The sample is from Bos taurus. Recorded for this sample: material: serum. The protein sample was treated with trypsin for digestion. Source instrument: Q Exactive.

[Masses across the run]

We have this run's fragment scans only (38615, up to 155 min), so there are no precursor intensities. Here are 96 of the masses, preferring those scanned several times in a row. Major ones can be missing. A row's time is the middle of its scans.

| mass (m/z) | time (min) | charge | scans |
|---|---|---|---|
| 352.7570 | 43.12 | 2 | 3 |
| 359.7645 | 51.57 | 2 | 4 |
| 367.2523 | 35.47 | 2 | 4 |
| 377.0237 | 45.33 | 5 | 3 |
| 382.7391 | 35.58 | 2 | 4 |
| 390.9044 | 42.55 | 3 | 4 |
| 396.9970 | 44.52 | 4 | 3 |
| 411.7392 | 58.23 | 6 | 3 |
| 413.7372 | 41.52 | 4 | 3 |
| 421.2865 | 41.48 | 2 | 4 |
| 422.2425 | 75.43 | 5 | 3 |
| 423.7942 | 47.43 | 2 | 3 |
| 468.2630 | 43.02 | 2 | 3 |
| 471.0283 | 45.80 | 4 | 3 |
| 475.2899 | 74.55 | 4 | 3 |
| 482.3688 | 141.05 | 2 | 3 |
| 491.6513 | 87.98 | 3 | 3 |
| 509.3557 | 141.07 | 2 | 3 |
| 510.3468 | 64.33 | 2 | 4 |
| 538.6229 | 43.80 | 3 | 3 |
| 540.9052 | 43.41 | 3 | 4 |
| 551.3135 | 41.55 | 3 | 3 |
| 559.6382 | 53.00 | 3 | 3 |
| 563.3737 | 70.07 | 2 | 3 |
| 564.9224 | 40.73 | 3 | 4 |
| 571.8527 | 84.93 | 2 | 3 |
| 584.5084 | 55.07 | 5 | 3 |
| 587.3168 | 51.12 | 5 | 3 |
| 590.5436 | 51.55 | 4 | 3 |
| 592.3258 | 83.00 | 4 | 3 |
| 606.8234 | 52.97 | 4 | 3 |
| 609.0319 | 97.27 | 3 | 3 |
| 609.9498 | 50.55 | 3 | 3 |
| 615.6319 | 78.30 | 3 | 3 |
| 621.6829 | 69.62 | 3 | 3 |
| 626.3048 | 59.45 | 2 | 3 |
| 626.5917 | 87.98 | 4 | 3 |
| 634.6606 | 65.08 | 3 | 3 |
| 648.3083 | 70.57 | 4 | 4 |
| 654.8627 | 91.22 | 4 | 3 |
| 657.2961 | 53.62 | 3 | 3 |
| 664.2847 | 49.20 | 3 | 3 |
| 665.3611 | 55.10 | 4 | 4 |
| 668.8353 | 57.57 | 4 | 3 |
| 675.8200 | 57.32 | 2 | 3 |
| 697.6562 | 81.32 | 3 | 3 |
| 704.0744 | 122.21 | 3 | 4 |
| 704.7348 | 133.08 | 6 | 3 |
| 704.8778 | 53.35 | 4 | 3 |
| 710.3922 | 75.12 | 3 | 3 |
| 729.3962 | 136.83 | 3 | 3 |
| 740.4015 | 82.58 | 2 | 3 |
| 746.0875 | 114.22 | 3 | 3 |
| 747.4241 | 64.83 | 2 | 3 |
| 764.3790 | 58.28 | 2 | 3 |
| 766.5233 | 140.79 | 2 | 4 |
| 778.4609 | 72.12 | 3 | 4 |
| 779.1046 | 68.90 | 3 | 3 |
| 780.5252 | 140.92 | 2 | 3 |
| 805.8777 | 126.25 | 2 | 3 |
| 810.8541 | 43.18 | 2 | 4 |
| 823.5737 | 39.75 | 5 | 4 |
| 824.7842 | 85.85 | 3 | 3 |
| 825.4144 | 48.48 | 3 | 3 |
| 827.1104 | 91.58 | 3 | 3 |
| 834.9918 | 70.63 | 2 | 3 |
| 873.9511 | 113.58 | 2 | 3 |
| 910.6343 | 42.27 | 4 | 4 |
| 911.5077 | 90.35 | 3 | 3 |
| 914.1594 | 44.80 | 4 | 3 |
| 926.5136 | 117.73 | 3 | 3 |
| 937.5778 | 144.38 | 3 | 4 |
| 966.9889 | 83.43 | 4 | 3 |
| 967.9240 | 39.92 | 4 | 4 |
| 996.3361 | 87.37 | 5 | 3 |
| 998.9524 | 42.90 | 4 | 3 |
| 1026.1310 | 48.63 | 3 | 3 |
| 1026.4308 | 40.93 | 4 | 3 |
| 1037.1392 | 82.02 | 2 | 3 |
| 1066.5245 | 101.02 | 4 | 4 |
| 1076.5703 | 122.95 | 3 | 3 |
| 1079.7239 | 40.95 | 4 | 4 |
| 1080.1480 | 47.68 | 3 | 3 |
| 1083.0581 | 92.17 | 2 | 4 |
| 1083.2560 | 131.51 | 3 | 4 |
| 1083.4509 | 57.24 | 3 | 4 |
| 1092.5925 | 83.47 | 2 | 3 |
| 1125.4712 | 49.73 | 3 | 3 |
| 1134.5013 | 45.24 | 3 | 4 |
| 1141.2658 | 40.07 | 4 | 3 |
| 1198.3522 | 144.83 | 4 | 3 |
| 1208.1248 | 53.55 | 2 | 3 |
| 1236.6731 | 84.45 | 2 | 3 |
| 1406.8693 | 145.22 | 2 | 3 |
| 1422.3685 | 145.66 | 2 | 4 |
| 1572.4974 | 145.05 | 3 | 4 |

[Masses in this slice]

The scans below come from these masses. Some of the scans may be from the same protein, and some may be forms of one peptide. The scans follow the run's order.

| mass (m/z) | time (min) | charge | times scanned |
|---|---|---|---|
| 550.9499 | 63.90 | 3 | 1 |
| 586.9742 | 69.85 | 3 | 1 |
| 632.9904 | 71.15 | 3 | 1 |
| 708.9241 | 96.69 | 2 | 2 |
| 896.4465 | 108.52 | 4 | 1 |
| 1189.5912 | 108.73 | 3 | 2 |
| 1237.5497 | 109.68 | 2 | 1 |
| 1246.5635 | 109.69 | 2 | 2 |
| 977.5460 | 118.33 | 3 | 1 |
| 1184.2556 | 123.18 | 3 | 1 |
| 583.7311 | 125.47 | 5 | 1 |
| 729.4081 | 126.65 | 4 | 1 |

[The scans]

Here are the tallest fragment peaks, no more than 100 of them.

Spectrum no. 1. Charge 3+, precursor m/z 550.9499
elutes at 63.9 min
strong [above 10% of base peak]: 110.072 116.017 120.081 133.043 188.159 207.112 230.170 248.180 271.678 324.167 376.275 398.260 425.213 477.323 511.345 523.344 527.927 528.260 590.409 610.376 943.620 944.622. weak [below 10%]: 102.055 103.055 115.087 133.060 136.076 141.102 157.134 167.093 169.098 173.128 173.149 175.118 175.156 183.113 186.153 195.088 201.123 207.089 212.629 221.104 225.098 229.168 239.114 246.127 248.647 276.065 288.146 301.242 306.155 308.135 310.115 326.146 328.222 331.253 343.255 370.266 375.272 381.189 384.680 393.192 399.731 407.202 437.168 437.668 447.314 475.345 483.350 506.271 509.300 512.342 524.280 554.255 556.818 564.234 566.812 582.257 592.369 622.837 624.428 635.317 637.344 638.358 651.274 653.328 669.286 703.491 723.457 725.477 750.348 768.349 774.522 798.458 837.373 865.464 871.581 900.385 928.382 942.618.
Putative IDs:
1. VSHTVEDC(cam)LSFK(tmt): 99%
Protein: Complement C3 (C3, Q2UVX4)
Peak assignments:
376.28 → y1
230.17 → tag ion
110.07 → immonium H
610.38 → y3
523.34 → y2
120.08 → immonium F
133.04 → immonium C(cam)
425.21 → b4
324.17 → b3
407.20 → b4-H2O
768.35 → b7
506.27 → b5-H2O
306.16 → b3-H2O
653.33 → b6
201.12 → int TV
225.10 → int SH
239.11 → int HT
102.06 → immonium E
326.15 → int SHT
928.38 → b8
173.13 → int TV-CO
524.28 → b5
723.46 → y4
750.35 → b7-H2O
308.14 → int SHT-H2O
900.39 → a8
384.68 → b7 2+
635.32 → b6-H2O
592.37 → y3-H2O
221.10 → int HT-H2O
169.10 → b2-H2O
207.09 → int SH-H2O
276.07 → int DC(cam)
183.11 → int TV-H2O

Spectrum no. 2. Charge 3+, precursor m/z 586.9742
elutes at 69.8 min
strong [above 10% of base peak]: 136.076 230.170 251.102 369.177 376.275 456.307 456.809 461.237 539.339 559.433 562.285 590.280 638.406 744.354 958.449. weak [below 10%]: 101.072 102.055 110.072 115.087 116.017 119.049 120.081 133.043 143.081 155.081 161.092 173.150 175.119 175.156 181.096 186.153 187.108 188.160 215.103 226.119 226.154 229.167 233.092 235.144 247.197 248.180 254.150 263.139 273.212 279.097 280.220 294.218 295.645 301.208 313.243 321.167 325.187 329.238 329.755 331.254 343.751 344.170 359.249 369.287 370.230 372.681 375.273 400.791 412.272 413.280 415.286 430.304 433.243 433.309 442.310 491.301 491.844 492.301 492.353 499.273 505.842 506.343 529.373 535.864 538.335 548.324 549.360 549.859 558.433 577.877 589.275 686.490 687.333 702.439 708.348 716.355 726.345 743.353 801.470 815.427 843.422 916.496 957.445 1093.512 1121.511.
Putative IDs:
1. (tmt)-AC(cam)EPGVDYVYK(tmt): 99%
Protein: Complement C3 (C3, Q2UVX4)
Peak assignments:
136.08 → immonium Y
230.17 → tag ion
539.34 → y2
590.28 → b3
376.28 → y1
958.45 → b7
744.35 → b5
369.18 → int PGVD
638.41 → y3
251.10 → int DY-CO
461.24 → b2
562.29 → a3
301.21 → b1
155.08 → int PG
235.14 → int YV-CO
843.42 → b6
916.50 → y5
815.43 → a6
279.10 → int DY
801.47 → y4
1121.51 → b8
433.24 → a2
726.35 → b5-H2O
687.33 → b4
133.04 → immonium C(cam)
273.21 → a1
716.36 → a5
254.15 → int PGV
102.06 → immonium E
359.25 → y1-NH3
187.11 → int VD-CO
215.10 → int VD
1093.51 → a8
263.14 → int YV

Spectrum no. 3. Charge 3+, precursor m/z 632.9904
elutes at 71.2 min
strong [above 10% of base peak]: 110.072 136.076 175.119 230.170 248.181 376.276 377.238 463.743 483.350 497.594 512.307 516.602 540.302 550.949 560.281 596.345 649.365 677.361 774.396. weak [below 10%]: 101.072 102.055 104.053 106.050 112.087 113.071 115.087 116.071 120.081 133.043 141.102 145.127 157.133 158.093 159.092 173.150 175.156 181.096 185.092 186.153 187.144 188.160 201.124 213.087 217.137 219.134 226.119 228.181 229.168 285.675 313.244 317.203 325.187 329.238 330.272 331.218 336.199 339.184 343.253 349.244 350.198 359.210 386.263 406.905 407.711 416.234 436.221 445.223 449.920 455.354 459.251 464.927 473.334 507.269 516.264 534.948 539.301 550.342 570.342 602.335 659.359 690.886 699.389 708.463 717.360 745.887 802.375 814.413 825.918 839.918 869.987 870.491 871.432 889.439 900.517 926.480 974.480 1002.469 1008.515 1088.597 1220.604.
Putative IDs:
1. (tmt)-FYHPDK(tmt)EDGMLS: 99%
Protein: Complement C3 (C3, Q2UVX4)
Peak assignments:
110.07 → immonium H
230.17 → tag ion
540.30 → b2
677.36 → b3
377.24 → b1
136.08 → immonium Y
774.40 → b9 2+
649.37 → a3
512.31 → a2
104.05 → immonium M
339.18 → b3 2+
745.89 → b8 2+
871.43 → b5-H2O
349.24 → a1
120.08 → immonium F
436.22 → b5-H2O 2+
839.92 → b10 2+
814.41 → int PDK(tmt)ED
213.09 → int PD
445.22 → b5 2+
219.13 → y2
602.34 → int DK(tmt)E
1220.60 → y9
102.06 → immonium E
106.05 → y1
185.09 → int PD-CO
699.39 → int PDK(tmt)E
570.34 → int PDK(tmt)
889.44 → b5
659.36 → int K(tmt)EDG
717.36 → int DK(tmt)ED
201.12 → y2-H2O
1008.52 → y7

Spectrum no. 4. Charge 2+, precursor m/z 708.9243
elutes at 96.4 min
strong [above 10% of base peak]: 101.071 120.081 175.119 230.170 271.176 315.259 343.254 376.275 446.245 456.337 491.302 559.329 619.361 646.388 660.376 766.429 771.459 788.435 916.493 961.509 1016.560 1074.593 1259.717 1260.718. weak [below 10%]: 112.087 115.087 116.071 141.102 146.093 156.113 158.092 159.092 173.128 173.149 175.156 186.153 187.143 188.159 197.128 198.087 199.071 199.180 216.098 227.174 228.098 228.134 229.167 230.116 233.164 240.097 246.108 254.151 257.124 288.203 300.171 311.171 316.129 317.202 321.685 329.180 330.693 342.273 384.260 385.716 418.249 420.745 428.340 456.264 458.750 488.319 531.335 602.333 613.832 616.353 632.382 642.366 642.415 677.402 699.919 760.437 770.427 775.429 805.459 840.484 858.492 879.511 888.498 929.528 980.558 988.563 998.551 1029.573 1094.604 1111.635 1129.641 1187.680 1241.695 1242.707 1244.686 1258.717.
Putative IDs:
1. (tmt)-ILWESASLLR: 99%
Protein: Complement C3 (C3, Q2UVX4)
Peak assignments:
230.17 → tag ion
175.12 → y1
343.25 → b1
315.26 → a1
1074.59 → y9
456.34 → b2
961.51 → y8
646.39 → y6
771.46 → b4
1016.56 → b7
271.18 → y2-NH3
158.09 → y1-NH3
998.55 → b7-H2O
775.43 → y7
159.09 → immonium W
858.49 → b5
929.53 → b6
642.42 → b3
112.09 → immonium R-NH3
699.92 → precursor-H2O 2+
1111.64 → b8-H2O
228.10 → int SAS-H2O
288.20 → y2
840.48 → b5-H2O
1129.64 → b8
384.26 → y3-NH3
488.32 → y4
988.56 → a7
246.11 → int SAS
428.34 → a2
Probable second peptide in the scan: (tmt)-SELTQQLNTLFQDK(tmt) (3+), giving y1 376.28, b2 446.25, y2 491.30, b3 559.33, y3 619.36, b4 660.38, y4 766.43, b5 788.44, y5 879.51, b6 916.49, y6 980.56, b7 1029.57, y7 1094.60

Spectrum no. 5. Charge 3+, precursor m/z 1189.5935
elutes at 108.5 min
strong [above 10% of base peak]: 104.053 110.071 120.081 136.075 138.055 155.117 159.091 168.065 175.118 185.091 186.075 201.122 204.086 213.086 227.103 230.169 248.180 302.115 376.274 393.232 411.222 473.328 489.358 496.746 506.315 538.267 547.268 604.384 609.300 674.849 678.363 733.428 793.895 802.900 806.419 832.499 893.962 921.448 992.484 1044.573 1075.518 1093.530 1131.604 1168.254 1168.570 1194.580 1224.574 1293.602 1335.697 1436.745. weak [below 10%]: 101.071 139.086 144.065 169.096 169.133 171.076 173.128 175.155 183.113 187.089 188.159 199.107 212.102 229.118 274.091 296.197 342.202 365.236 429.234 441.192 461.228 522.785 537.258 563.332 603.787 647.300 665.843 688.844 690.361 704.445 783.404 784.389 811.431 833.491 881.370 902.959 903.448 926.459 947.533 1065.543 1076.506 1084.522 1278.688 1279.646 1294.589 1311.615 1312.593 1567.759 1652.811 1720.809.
Putative IDs:
1. (tmt)-YLGDQDATMSILDISM(ox)MTGFSPDVEDLK(tmt): 60%
2. (tmt)-YLGDQDATMSILDISMM(ox)TGFSPDVEDLK(tmt): 25%
These differ only in where the modification sits.
Protein: Complement C3 (C3, Q2UVX4)
Peak assignments (best match):
230.17 → tag ion
489.36 → y2
376.27 → y1
1044.57 → y7
678.36 → b4
921.45 → b6
1335.70 → y10
992.48 → b7
120.08 → immonium F
1093.53 → b8
832.50 → y5
1131.60 → y8
604.38 → y3
393.23 → b1
136.08 → immonium Y
201.12 → int SI
733.43 → y4
104.05 → immonium M
506.32 → b2
1075.52 → b8-H2O
213.09 → int PD
1293.60 → b10-H2O
806.42 → b5
185.09 → int SP
1436.75 → y11
1224.57 → b9
1311.62 → b10
1278.69 → y9
1652.81 → b13
183.11 → int SI-H2O
173.13 → int SI-CO
947.53 → y6
429.23 → int SILD
365.24 → a1
101.07 → immonium Q
563.33 → b3
1294.59 → b10-NH3
903.45 → b6-H2O
522.79 → y7 2+
342.20 → int ILD
1065.54 → a8
1567.76 → y12
1076.51 → b8-NH3
229.12 → int LD
784.39 → y12 2+

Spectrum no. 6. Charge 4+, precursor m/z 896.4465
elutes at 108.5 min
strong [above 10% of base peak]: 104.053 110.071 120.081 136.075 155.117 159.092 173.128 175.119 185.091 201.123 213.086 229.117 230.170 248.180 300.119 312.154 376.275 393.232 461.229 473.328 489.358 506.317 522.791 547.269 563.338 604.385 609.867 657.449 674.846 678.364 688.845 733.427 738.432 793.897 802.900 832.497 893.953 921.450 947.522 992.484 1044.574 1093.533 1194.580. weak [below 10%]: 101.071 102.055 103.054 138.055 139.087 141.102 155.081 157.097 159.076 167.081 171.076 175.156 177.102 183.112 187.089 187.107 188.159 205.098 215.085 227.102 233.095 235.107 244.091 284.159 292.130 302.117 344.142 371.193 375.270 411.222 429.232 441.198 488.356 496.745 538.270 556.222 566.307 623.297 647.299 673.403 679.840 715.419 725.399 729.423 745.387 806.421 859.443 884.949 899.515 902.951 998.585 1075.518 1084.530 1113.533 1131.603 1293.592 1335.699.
Putative IDs:
1. (tmt)-YLGDQDATMSILDISM(ox)M(ox)TGFSPDVEDLK(tmt): 65%
2. (tmt)-YLGDQDATM(ox)SILDISM(ox)MTGFSPDVEDLK(tmt): 15%
3. (tmt)-YLGDQDATM(ox)SILDISMM(ox)TGFSPDVEDLK(tmt): 10%
These differ only in where the modification sits.
Protein: Complement C3 (C3, Q2UVX4)
Peak assignments (best match):
376.28 → y1
120.08 → immonium F
213.09 → int PD
489.36 → y2
230.17 → tag ion
733.43 → y4
604.39 → y3
1044.57 → y7
104.05 → immonium M
136.08 → immonium Y
921.45 → b6
678.36 → b4
185.09 → int SP
522.79 → y7 2+
832.50 → y5
300.12 → int SPD
201.12 → int SI
992.48 → b7
312.15 → int PDV
506.32 → b2
393.23 → b1
947.52 → y6
1093.53 → b8
229.12 → int LD
173.13 → int SI-CO
563.34 → b3
1075.52 → b8-H2O
556.22 → int PDVED
1131.60 → y8
101.07 → immonium Q
102.06 → immonium E
806.42 → b5
157.10 → int SP-CO
441.20 → int PDVE
183.11 → int SI-H2O
159.08 → int TG
205.10 → int GF
715.42 → y4-H2O
1293.59 → b10-H2O
235.11 → int FS
429.23 → int SILD
233.10 → int TM
566.31 → y8 2+
177.10 → int GF-CO
292.13 → int GFS
244.09 → int DQ
1335.70 → y10
215.09 → int TM-H2O
167.08 → int SP-H2O
344.14 → int DVE

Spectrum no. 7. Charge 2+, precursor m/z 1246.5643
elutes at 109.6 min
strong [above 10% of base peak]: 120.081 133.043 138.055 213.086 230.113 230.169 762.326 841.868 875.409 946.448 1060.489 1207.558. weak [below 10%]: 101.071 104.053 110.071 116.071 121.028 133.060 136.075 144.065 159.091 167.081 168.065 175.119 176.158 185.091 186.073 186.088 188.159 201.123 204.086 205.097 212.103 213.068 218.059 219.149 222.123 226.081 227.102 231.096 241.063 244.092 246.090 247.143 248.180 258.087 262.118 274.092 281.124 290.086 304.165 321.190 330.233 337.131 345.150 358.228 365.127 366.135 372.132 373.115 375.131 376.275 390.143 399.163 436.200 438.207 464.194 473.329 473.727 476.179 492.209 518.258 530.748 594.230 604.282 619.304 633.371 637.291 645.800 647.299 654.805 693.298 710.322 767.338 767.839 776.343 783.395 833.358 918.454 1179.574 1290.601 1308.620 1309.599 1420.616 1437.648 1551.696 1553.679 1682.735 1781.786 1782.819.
Putative IDs:
1. (tmt)-QC(cam)EDLANFTENM(ox)VVFGC(cam)PN at M+2: 90%
Protein: Complement C3 (C3, Q2UVX4)
Peak assignments:
230.11 → y2
762.33 → b4
120.08 → immonium F
1060.49 → b7
230.17 → tag ion
946.45 → b6
875.41 → b5
133.04 → immonium C(cam)
1207.56 → b8
213.09 → y2-NH3
390.14 → y3
365.13 → int FGC(cam)
133.06 → y1
1551.70 → b11
358.23 → b1
647.30 → b3
247.14 → int VF
219.15 → int VF-CO
1437.65 → b10
464.19 → int VFGC(cam)
518.26 → b2
594.23 → y5
212.10 → y2-H2O
304.17 → int VFG
101.07 → immonium Q
218.06 → int GC(cam)
244.09 → int EN
373.12 → y3-NH3
372.13 → y3-H2O
262.12 → int NF
205.10 → int FG
231.10 → int TE
330.23 → a1
918.45 → a6
1290.60 → b9-H2O
492.21 → int NFTE
226.08 → int EN-H2O
619.30 → a3
104.05 → immonium M
186.09 → int AN
693.30 → y6
1420.62 → b10-NH3

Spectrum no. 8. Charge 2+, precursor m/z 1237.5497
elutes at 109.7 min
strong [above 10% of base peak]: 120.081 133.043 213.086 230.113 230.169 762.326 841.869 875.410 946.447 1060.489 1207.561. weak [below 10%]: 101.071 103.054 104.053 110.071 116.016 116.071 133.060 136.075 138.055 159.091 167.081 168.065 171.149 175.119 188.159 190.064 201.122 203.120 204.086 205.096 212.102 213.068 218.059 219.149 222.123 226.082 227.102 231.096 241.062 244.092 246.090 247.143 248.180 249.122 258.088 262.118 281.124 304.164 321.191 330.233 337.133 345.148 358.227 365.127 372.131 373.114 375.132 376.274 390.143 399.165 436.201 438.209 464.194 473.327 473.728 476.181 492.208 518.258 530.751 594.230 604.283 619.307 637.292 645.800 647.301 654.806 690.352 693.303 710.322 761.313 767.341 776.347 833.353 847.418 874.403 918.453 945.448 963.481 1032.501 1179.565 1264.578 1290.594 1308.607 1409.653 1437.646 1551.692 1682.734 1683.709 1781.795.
Putative IDs:
1. (tmt)-QC(cam)EDLANFTENMVVFGC(cam)PN: 99%
Protein: Complement C3 (C3, Q2UVX4)
Peak assignments:
230.11 → y2
762.33 → b4
1060.49 → b7
946.45 → b6
120.08 → immonium F
875.41 → b5
230.17 → tag ion
133.04 → immonium C(cam)
213.09 → y2-NH3
1207.56 → b8
133.06 → y1
365.13 → int FGC(cam)
390.14 → y3
1551.69 → b11
358.23 → b1
247.14 → int VF
1437.65 → b10
647.30 → b3
219.15 → int VF-CO
1308.61 → b9
1682.73 → b12
518.26 → b2
1179.57 → a8
594.23 → y5
246.09 → int NM
304.16 → int VFG
218.06 → int GC(cam)
464.19 → int VFGC(cam)
212.10 → y2-H2O
205.10 → int FG
372.13 → y3-H2O
847.42 → a5
1781.80 → b13
231.10 → int TE
244.09 → int EN
619.31 → a3
918.45 → a6
258.09 → int C(cam)P
373.11 → y3-NH3
1032.50 → a7
1290.59 → b9-H2O
375.13 → int ENM
101.07 → immonium Q
492.21 → int NFTE
104.05 → immonium M
226.08 → int EN-H2O
330.23 → a1
262.12 → int NF
249.12 → int FT
693.30 → y6
1409.65 → a10
190.06 → int GC(cam)-CO
476.18 → int TENM

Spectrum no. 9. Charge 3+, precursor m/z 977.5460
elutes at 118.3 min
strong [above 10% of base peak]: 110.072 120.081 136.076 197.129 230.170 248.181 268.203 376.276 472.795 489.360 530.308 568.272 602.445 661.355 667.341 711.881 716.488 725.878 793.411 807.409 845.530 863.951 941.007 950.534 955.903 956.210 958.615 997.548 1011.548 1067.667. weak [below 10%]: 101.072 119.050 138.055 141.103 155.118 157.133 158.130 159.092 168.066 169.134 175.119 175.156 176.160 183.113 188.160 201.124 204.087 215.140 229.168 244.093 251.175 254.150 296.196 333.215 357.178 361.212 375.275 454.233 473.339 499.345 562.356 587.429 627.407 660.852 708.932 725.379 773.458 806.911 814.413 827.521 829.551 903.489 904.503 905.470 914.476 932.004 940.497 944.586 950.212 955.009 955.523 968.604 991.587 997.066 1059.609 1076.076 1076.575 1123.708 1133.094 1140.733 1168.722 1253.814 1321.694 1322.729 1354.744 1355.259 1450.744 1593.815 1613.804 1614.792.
Putative IDs:
1. (tmt)-K(tmt)LEDDFDEYIM(ox)VIENIIK(tmt): 90%
Protein: Complement C3 (C3, Q2UVX4)
Peak assignments:
956.21 → precursor-CH4SO 3+
230.17 → tag ion
845.53 → y5
725.88 → b8 2+
376.28 → y1
661.36 → b7 2+
807.41 → b9 2+
120.08 → immonium F
136.08 → immonium Y
489.36 → y2
530.31 → b5 2+
716.49 → y4
958.62 → y6
863.95 → b10 2+
472.80 → b4 2+
602.45 → y3
1059.61 → b5
1321.69 → b7
944.59 → b4
1450.74 → b8
587.43 → b1
827.52 → y5-H2O
357.18 → int IEN
244.09 → int EN
1613.80 → b9
829.55 → b3

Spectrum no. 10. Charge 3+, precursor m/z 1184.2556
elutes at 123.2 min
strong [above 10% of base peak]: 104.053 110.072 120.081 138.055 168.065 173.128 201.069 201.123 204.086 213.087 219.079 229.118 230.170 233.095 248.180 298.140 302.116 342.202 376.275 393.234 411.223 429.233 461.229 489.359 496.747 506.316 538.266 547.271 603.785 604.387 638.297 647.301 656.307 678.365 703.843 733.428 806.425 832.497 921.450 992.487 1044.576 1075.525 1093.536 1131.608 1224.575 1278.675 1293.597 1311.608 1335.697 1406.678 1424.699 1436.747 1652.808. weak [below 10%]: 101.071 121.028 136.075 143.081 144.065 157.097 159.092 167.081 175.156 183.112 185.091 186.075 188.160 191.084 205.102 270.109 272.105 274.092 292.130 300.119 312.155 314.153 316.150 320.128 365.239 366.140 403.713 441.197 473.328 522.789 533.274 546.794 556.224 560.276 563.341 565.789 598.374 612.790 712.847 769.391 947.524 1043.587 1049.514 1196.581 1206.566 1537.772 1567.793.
Putative IDs:
1. (tmt)-YLGDQDATMSILDISMMTGFSPDVEDLK(tmt): 99%
Protein: Complement C3 (C3, Q2UVX4)
Peak assignments:
1044.58 → y7
489.36 → y2
376.28 → y1
230.17 → tag ion
1131.61 → y8
992.49 → b7
921.45 → b6
1293.60 → b10-H2O
104.05 → immonium M
1093.54 → b8
678.37 → b4
1335.70 → y10
201.12 → int SI
302.12 → int TMS-H2O
832.50 → y5
1224.58 → b9
604.39 → y3
1075.53 → b8-H2O
1311.61 → b10
733.43 → y4
120.08 → immonium F
1278.68 → y9
1436.75 → y11
429.23 → int SILD
213.09 → int PD
173.13 → int SI-CO
506.32 → b2
393.23 → b1
806.43 → b5
219.08 → int MS
1652.81 → b13
1424.70 → b11
229.12 → int LD
233.10 → int TM
298.14 → int DIS-H2O
342.20 → int ILD
1406.68 → b11-H2O
201.07 → int MS-H2O
1537.77 → b12
947.52 → y6
300.12 → int SPD
1567.79 → y12
563.34 → b3
185.09 → int SP
1206.57 → b9-H2O
136.08 → immonium Y
191.08 → int MS-CO
316.15 → int DIS
312.16 → int PDV
205.10 → int TM-CO
556.22 → int PDVED
441.20 → int PDVE
522.79 → y7 2+
292.13 → int GFS
365.24 → a1
167.08 → int SP-H2O
320.13 → int TMS
157.10 → int SP-CO
101.07 → immonium Q
183.11 → int SI-H2O
1196.58 → a9

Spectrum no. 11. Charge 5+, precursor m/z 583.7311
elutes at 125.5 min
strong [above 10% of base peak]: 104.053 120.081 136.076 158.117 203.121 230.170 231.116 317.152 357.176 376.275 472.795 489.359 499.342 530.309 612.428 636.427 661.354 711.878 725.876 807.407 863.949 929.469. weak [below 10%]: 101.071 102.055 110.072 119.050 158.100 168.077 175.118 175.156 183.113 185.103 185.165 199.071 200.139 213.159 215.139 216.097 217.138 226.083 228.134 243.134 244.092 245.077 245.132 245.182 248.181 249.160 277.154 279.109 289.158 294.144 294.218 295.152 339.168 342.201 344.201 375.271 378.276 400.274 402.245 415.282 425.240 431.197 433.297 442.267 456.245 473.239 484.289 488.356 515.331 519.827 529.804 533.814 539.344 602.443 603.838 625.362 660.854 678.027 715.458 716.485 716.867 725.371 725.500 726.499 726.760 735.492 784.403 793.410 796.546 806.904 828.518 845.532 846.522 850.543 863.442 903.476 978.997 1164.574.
Compared with scan 9, this peptide measures about 16.00 Da lighter. Shared peaks include that scan's b8 2+, b9 2+, b10 2+, y1, y2, y3, y4 and y5.
Putative IDs:
1. (tmt)-K(tmt)LEDDFDEYIMVIENIIK(tmt): 90%
Protein: Complement C3 (C3, Q2UVX4)
Peak assignments:
376.28 → y1
489.36 → y2
136.08 → immonium Y
725.88 → b8 2+
661.35 → b7 2+
807.41 → b9 2+
530.31 → b5 2+
863.95 → b10 2+
120.08 → immonium F
104.05 → immonium M
230.17 → tag ion
472.80 → b4 2+
357.18 → int IEN
231.12 → int MV
929.47 → b11 2+
203.12 → int MV-CO
102.06 → immonium E
243.13 → int LE
185.17 → int VI-CO
845.53 → y5
603.84 → b6 2+
716.49 → y4
602.44 → y3
244.09 → int EN
415.28 → b3 2+
344.20 → int IMV
245.13 → int IM
226.08 → int EN-H2O
200.14 → int NI-CO
213.16 → int VI
217.14 → int IM-CO
979.00 → b12 2+
215.14 → int LE-CO
228.13 → int NI
245.18 → y2 2+
249.16 → int YI-CO
339.17 → int IEN-H2O
216.10 → int EN-CO
342.20 → int VIE
277.15 → int YI
716.87 → b8-H2O 2+
456.25 → int VIEN
473.24 → int MVIE
294.22 → b1 2+
245.08 → int ED

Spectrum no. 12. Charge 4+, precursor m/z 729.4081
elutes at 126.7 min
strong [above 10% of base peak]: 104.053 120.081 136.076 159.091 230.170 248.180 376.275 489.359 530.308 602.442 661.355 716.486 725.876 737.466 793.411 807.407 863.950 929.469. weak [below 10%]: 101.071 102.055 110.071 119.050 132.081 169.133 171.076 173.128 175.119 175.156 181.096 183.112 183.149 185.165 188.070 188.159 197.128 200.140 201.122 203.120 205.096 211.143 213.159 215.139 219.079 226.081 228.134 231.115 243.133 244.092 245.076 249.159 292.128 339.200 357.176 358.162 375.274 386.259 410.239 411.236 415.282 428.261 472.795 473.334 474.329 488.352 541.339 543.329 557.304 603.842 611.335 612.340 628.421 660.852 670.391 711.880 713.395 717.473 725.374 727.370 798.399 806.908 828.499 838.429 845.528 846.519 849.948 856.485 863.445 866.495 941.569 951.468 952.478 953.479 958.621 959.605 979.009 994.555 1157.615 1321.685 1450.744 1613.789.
The same neutral mass as scan 11, in a different charge state. Shared peaks include scan 11's b10 2+, b11 2+, b12 2+, y1, y2, y3, y4 and y5.
Putative IDs:
1. (tmt)-K(tmt)LEDDFDEYIMVIENIIK(tmt): 99%
Protein: Complement C3 (C3, Q2UVX4)
Peak assignments:
807.41 → b9 2+
725.88 → b8 2+
489.36 → y2
136.08 → immonium Y
376.28 → y1
863.95 → b10 2+
661.36 → b7 2+
230.17 → tag ion
929.47 → b11 2+
104.05 → immonium M
530.31 → b5 2+
120.08 → immonium F
716.49 → y4
602.44 → y3
845.53 → y5
472.80 → b4 2+
185.17 → int VI-CO
243.13 → int LE
102.06 → immonium E
979.01 → b12 2+
603.84 → b6 2+
200.14 → int NI-CO
828.50 → y5-NH3
215.14 → int LE-CO
244.09 → int EN
958.62 → y6
1450.74 → b8
231.12 → int MV
357.18 → int IEN
213.16 → int VI
203.12 → int MV-CO
228.13 → int NI
226.08 → int EN-H2O
358.16 → int LED
245.08 → int ED
415.28 → b3 2+
798.40 → b9-H2O 2+

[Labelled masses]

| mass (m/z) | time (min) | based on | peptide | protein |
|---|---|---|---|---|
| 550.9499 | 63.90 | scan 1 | VSHTVEDC(cam)LSFK(tmt) | C3 |
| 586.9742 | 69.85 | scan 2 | (tmt)-AC(cam)EPGVDYVYK(tmt) | C3 |
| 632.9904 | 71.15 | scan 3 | (tmt)-FYHPDK(tmt)EDGMLS | C3 |
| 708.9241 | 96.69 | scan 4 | (tmt)-ILWESASLLR | C3 |
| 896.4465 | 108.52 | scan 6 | (tmt)-YLGDQDATMSILDISM(ox)M(ox)TGFSPDVEDLK(tmt) (site uncertain) | C3 |
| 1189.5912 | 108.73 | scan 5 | (tmt)-YLGDQDATMSILDISM(ox)MTGFSPDVEDLK(tmt) (site uncertain) | C3 |
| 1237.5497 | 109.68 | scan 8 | (tmt)-QC(cam)EDLANFTENMVVFGC(cam)PN | C3 |
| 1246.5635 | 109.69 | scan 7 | (tmt)-QC(cam)EDLANFTENM(ox)VVFGC(cam)PN at M+2 | C3 |
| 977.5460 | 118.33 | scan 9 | (tmt)-K(tmt)LEDDFDEYIM(ox)VIENIIK(tmt) | C3 |
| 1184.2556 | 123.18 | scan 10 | (tmt)-YLGDQDATMSILDISMMTGFSPDVEDLK(tmt) | C3 |
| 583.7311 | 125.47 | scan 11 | (tmt)-K(tmt)LEDDFDEYIMVIENIIK(tmt) | C3 |
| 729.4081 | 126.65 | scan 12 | (tmt)-K(tmt)LEDDFDEYIMVIENIIK(tmt) | C3 |

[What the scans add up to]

- Scans 1, 2, 3, 4, 5, 6, 7, 8, 9, 10, 11 and 12: 7 peptides of Complement C3 (C3, Q2UVX4). These scans cover residues 1310-1319, 1391-1418, 1449-1460, 1490-1501, 1534-1544, 1551-1568 and 1643-1661 of its 1661 residues.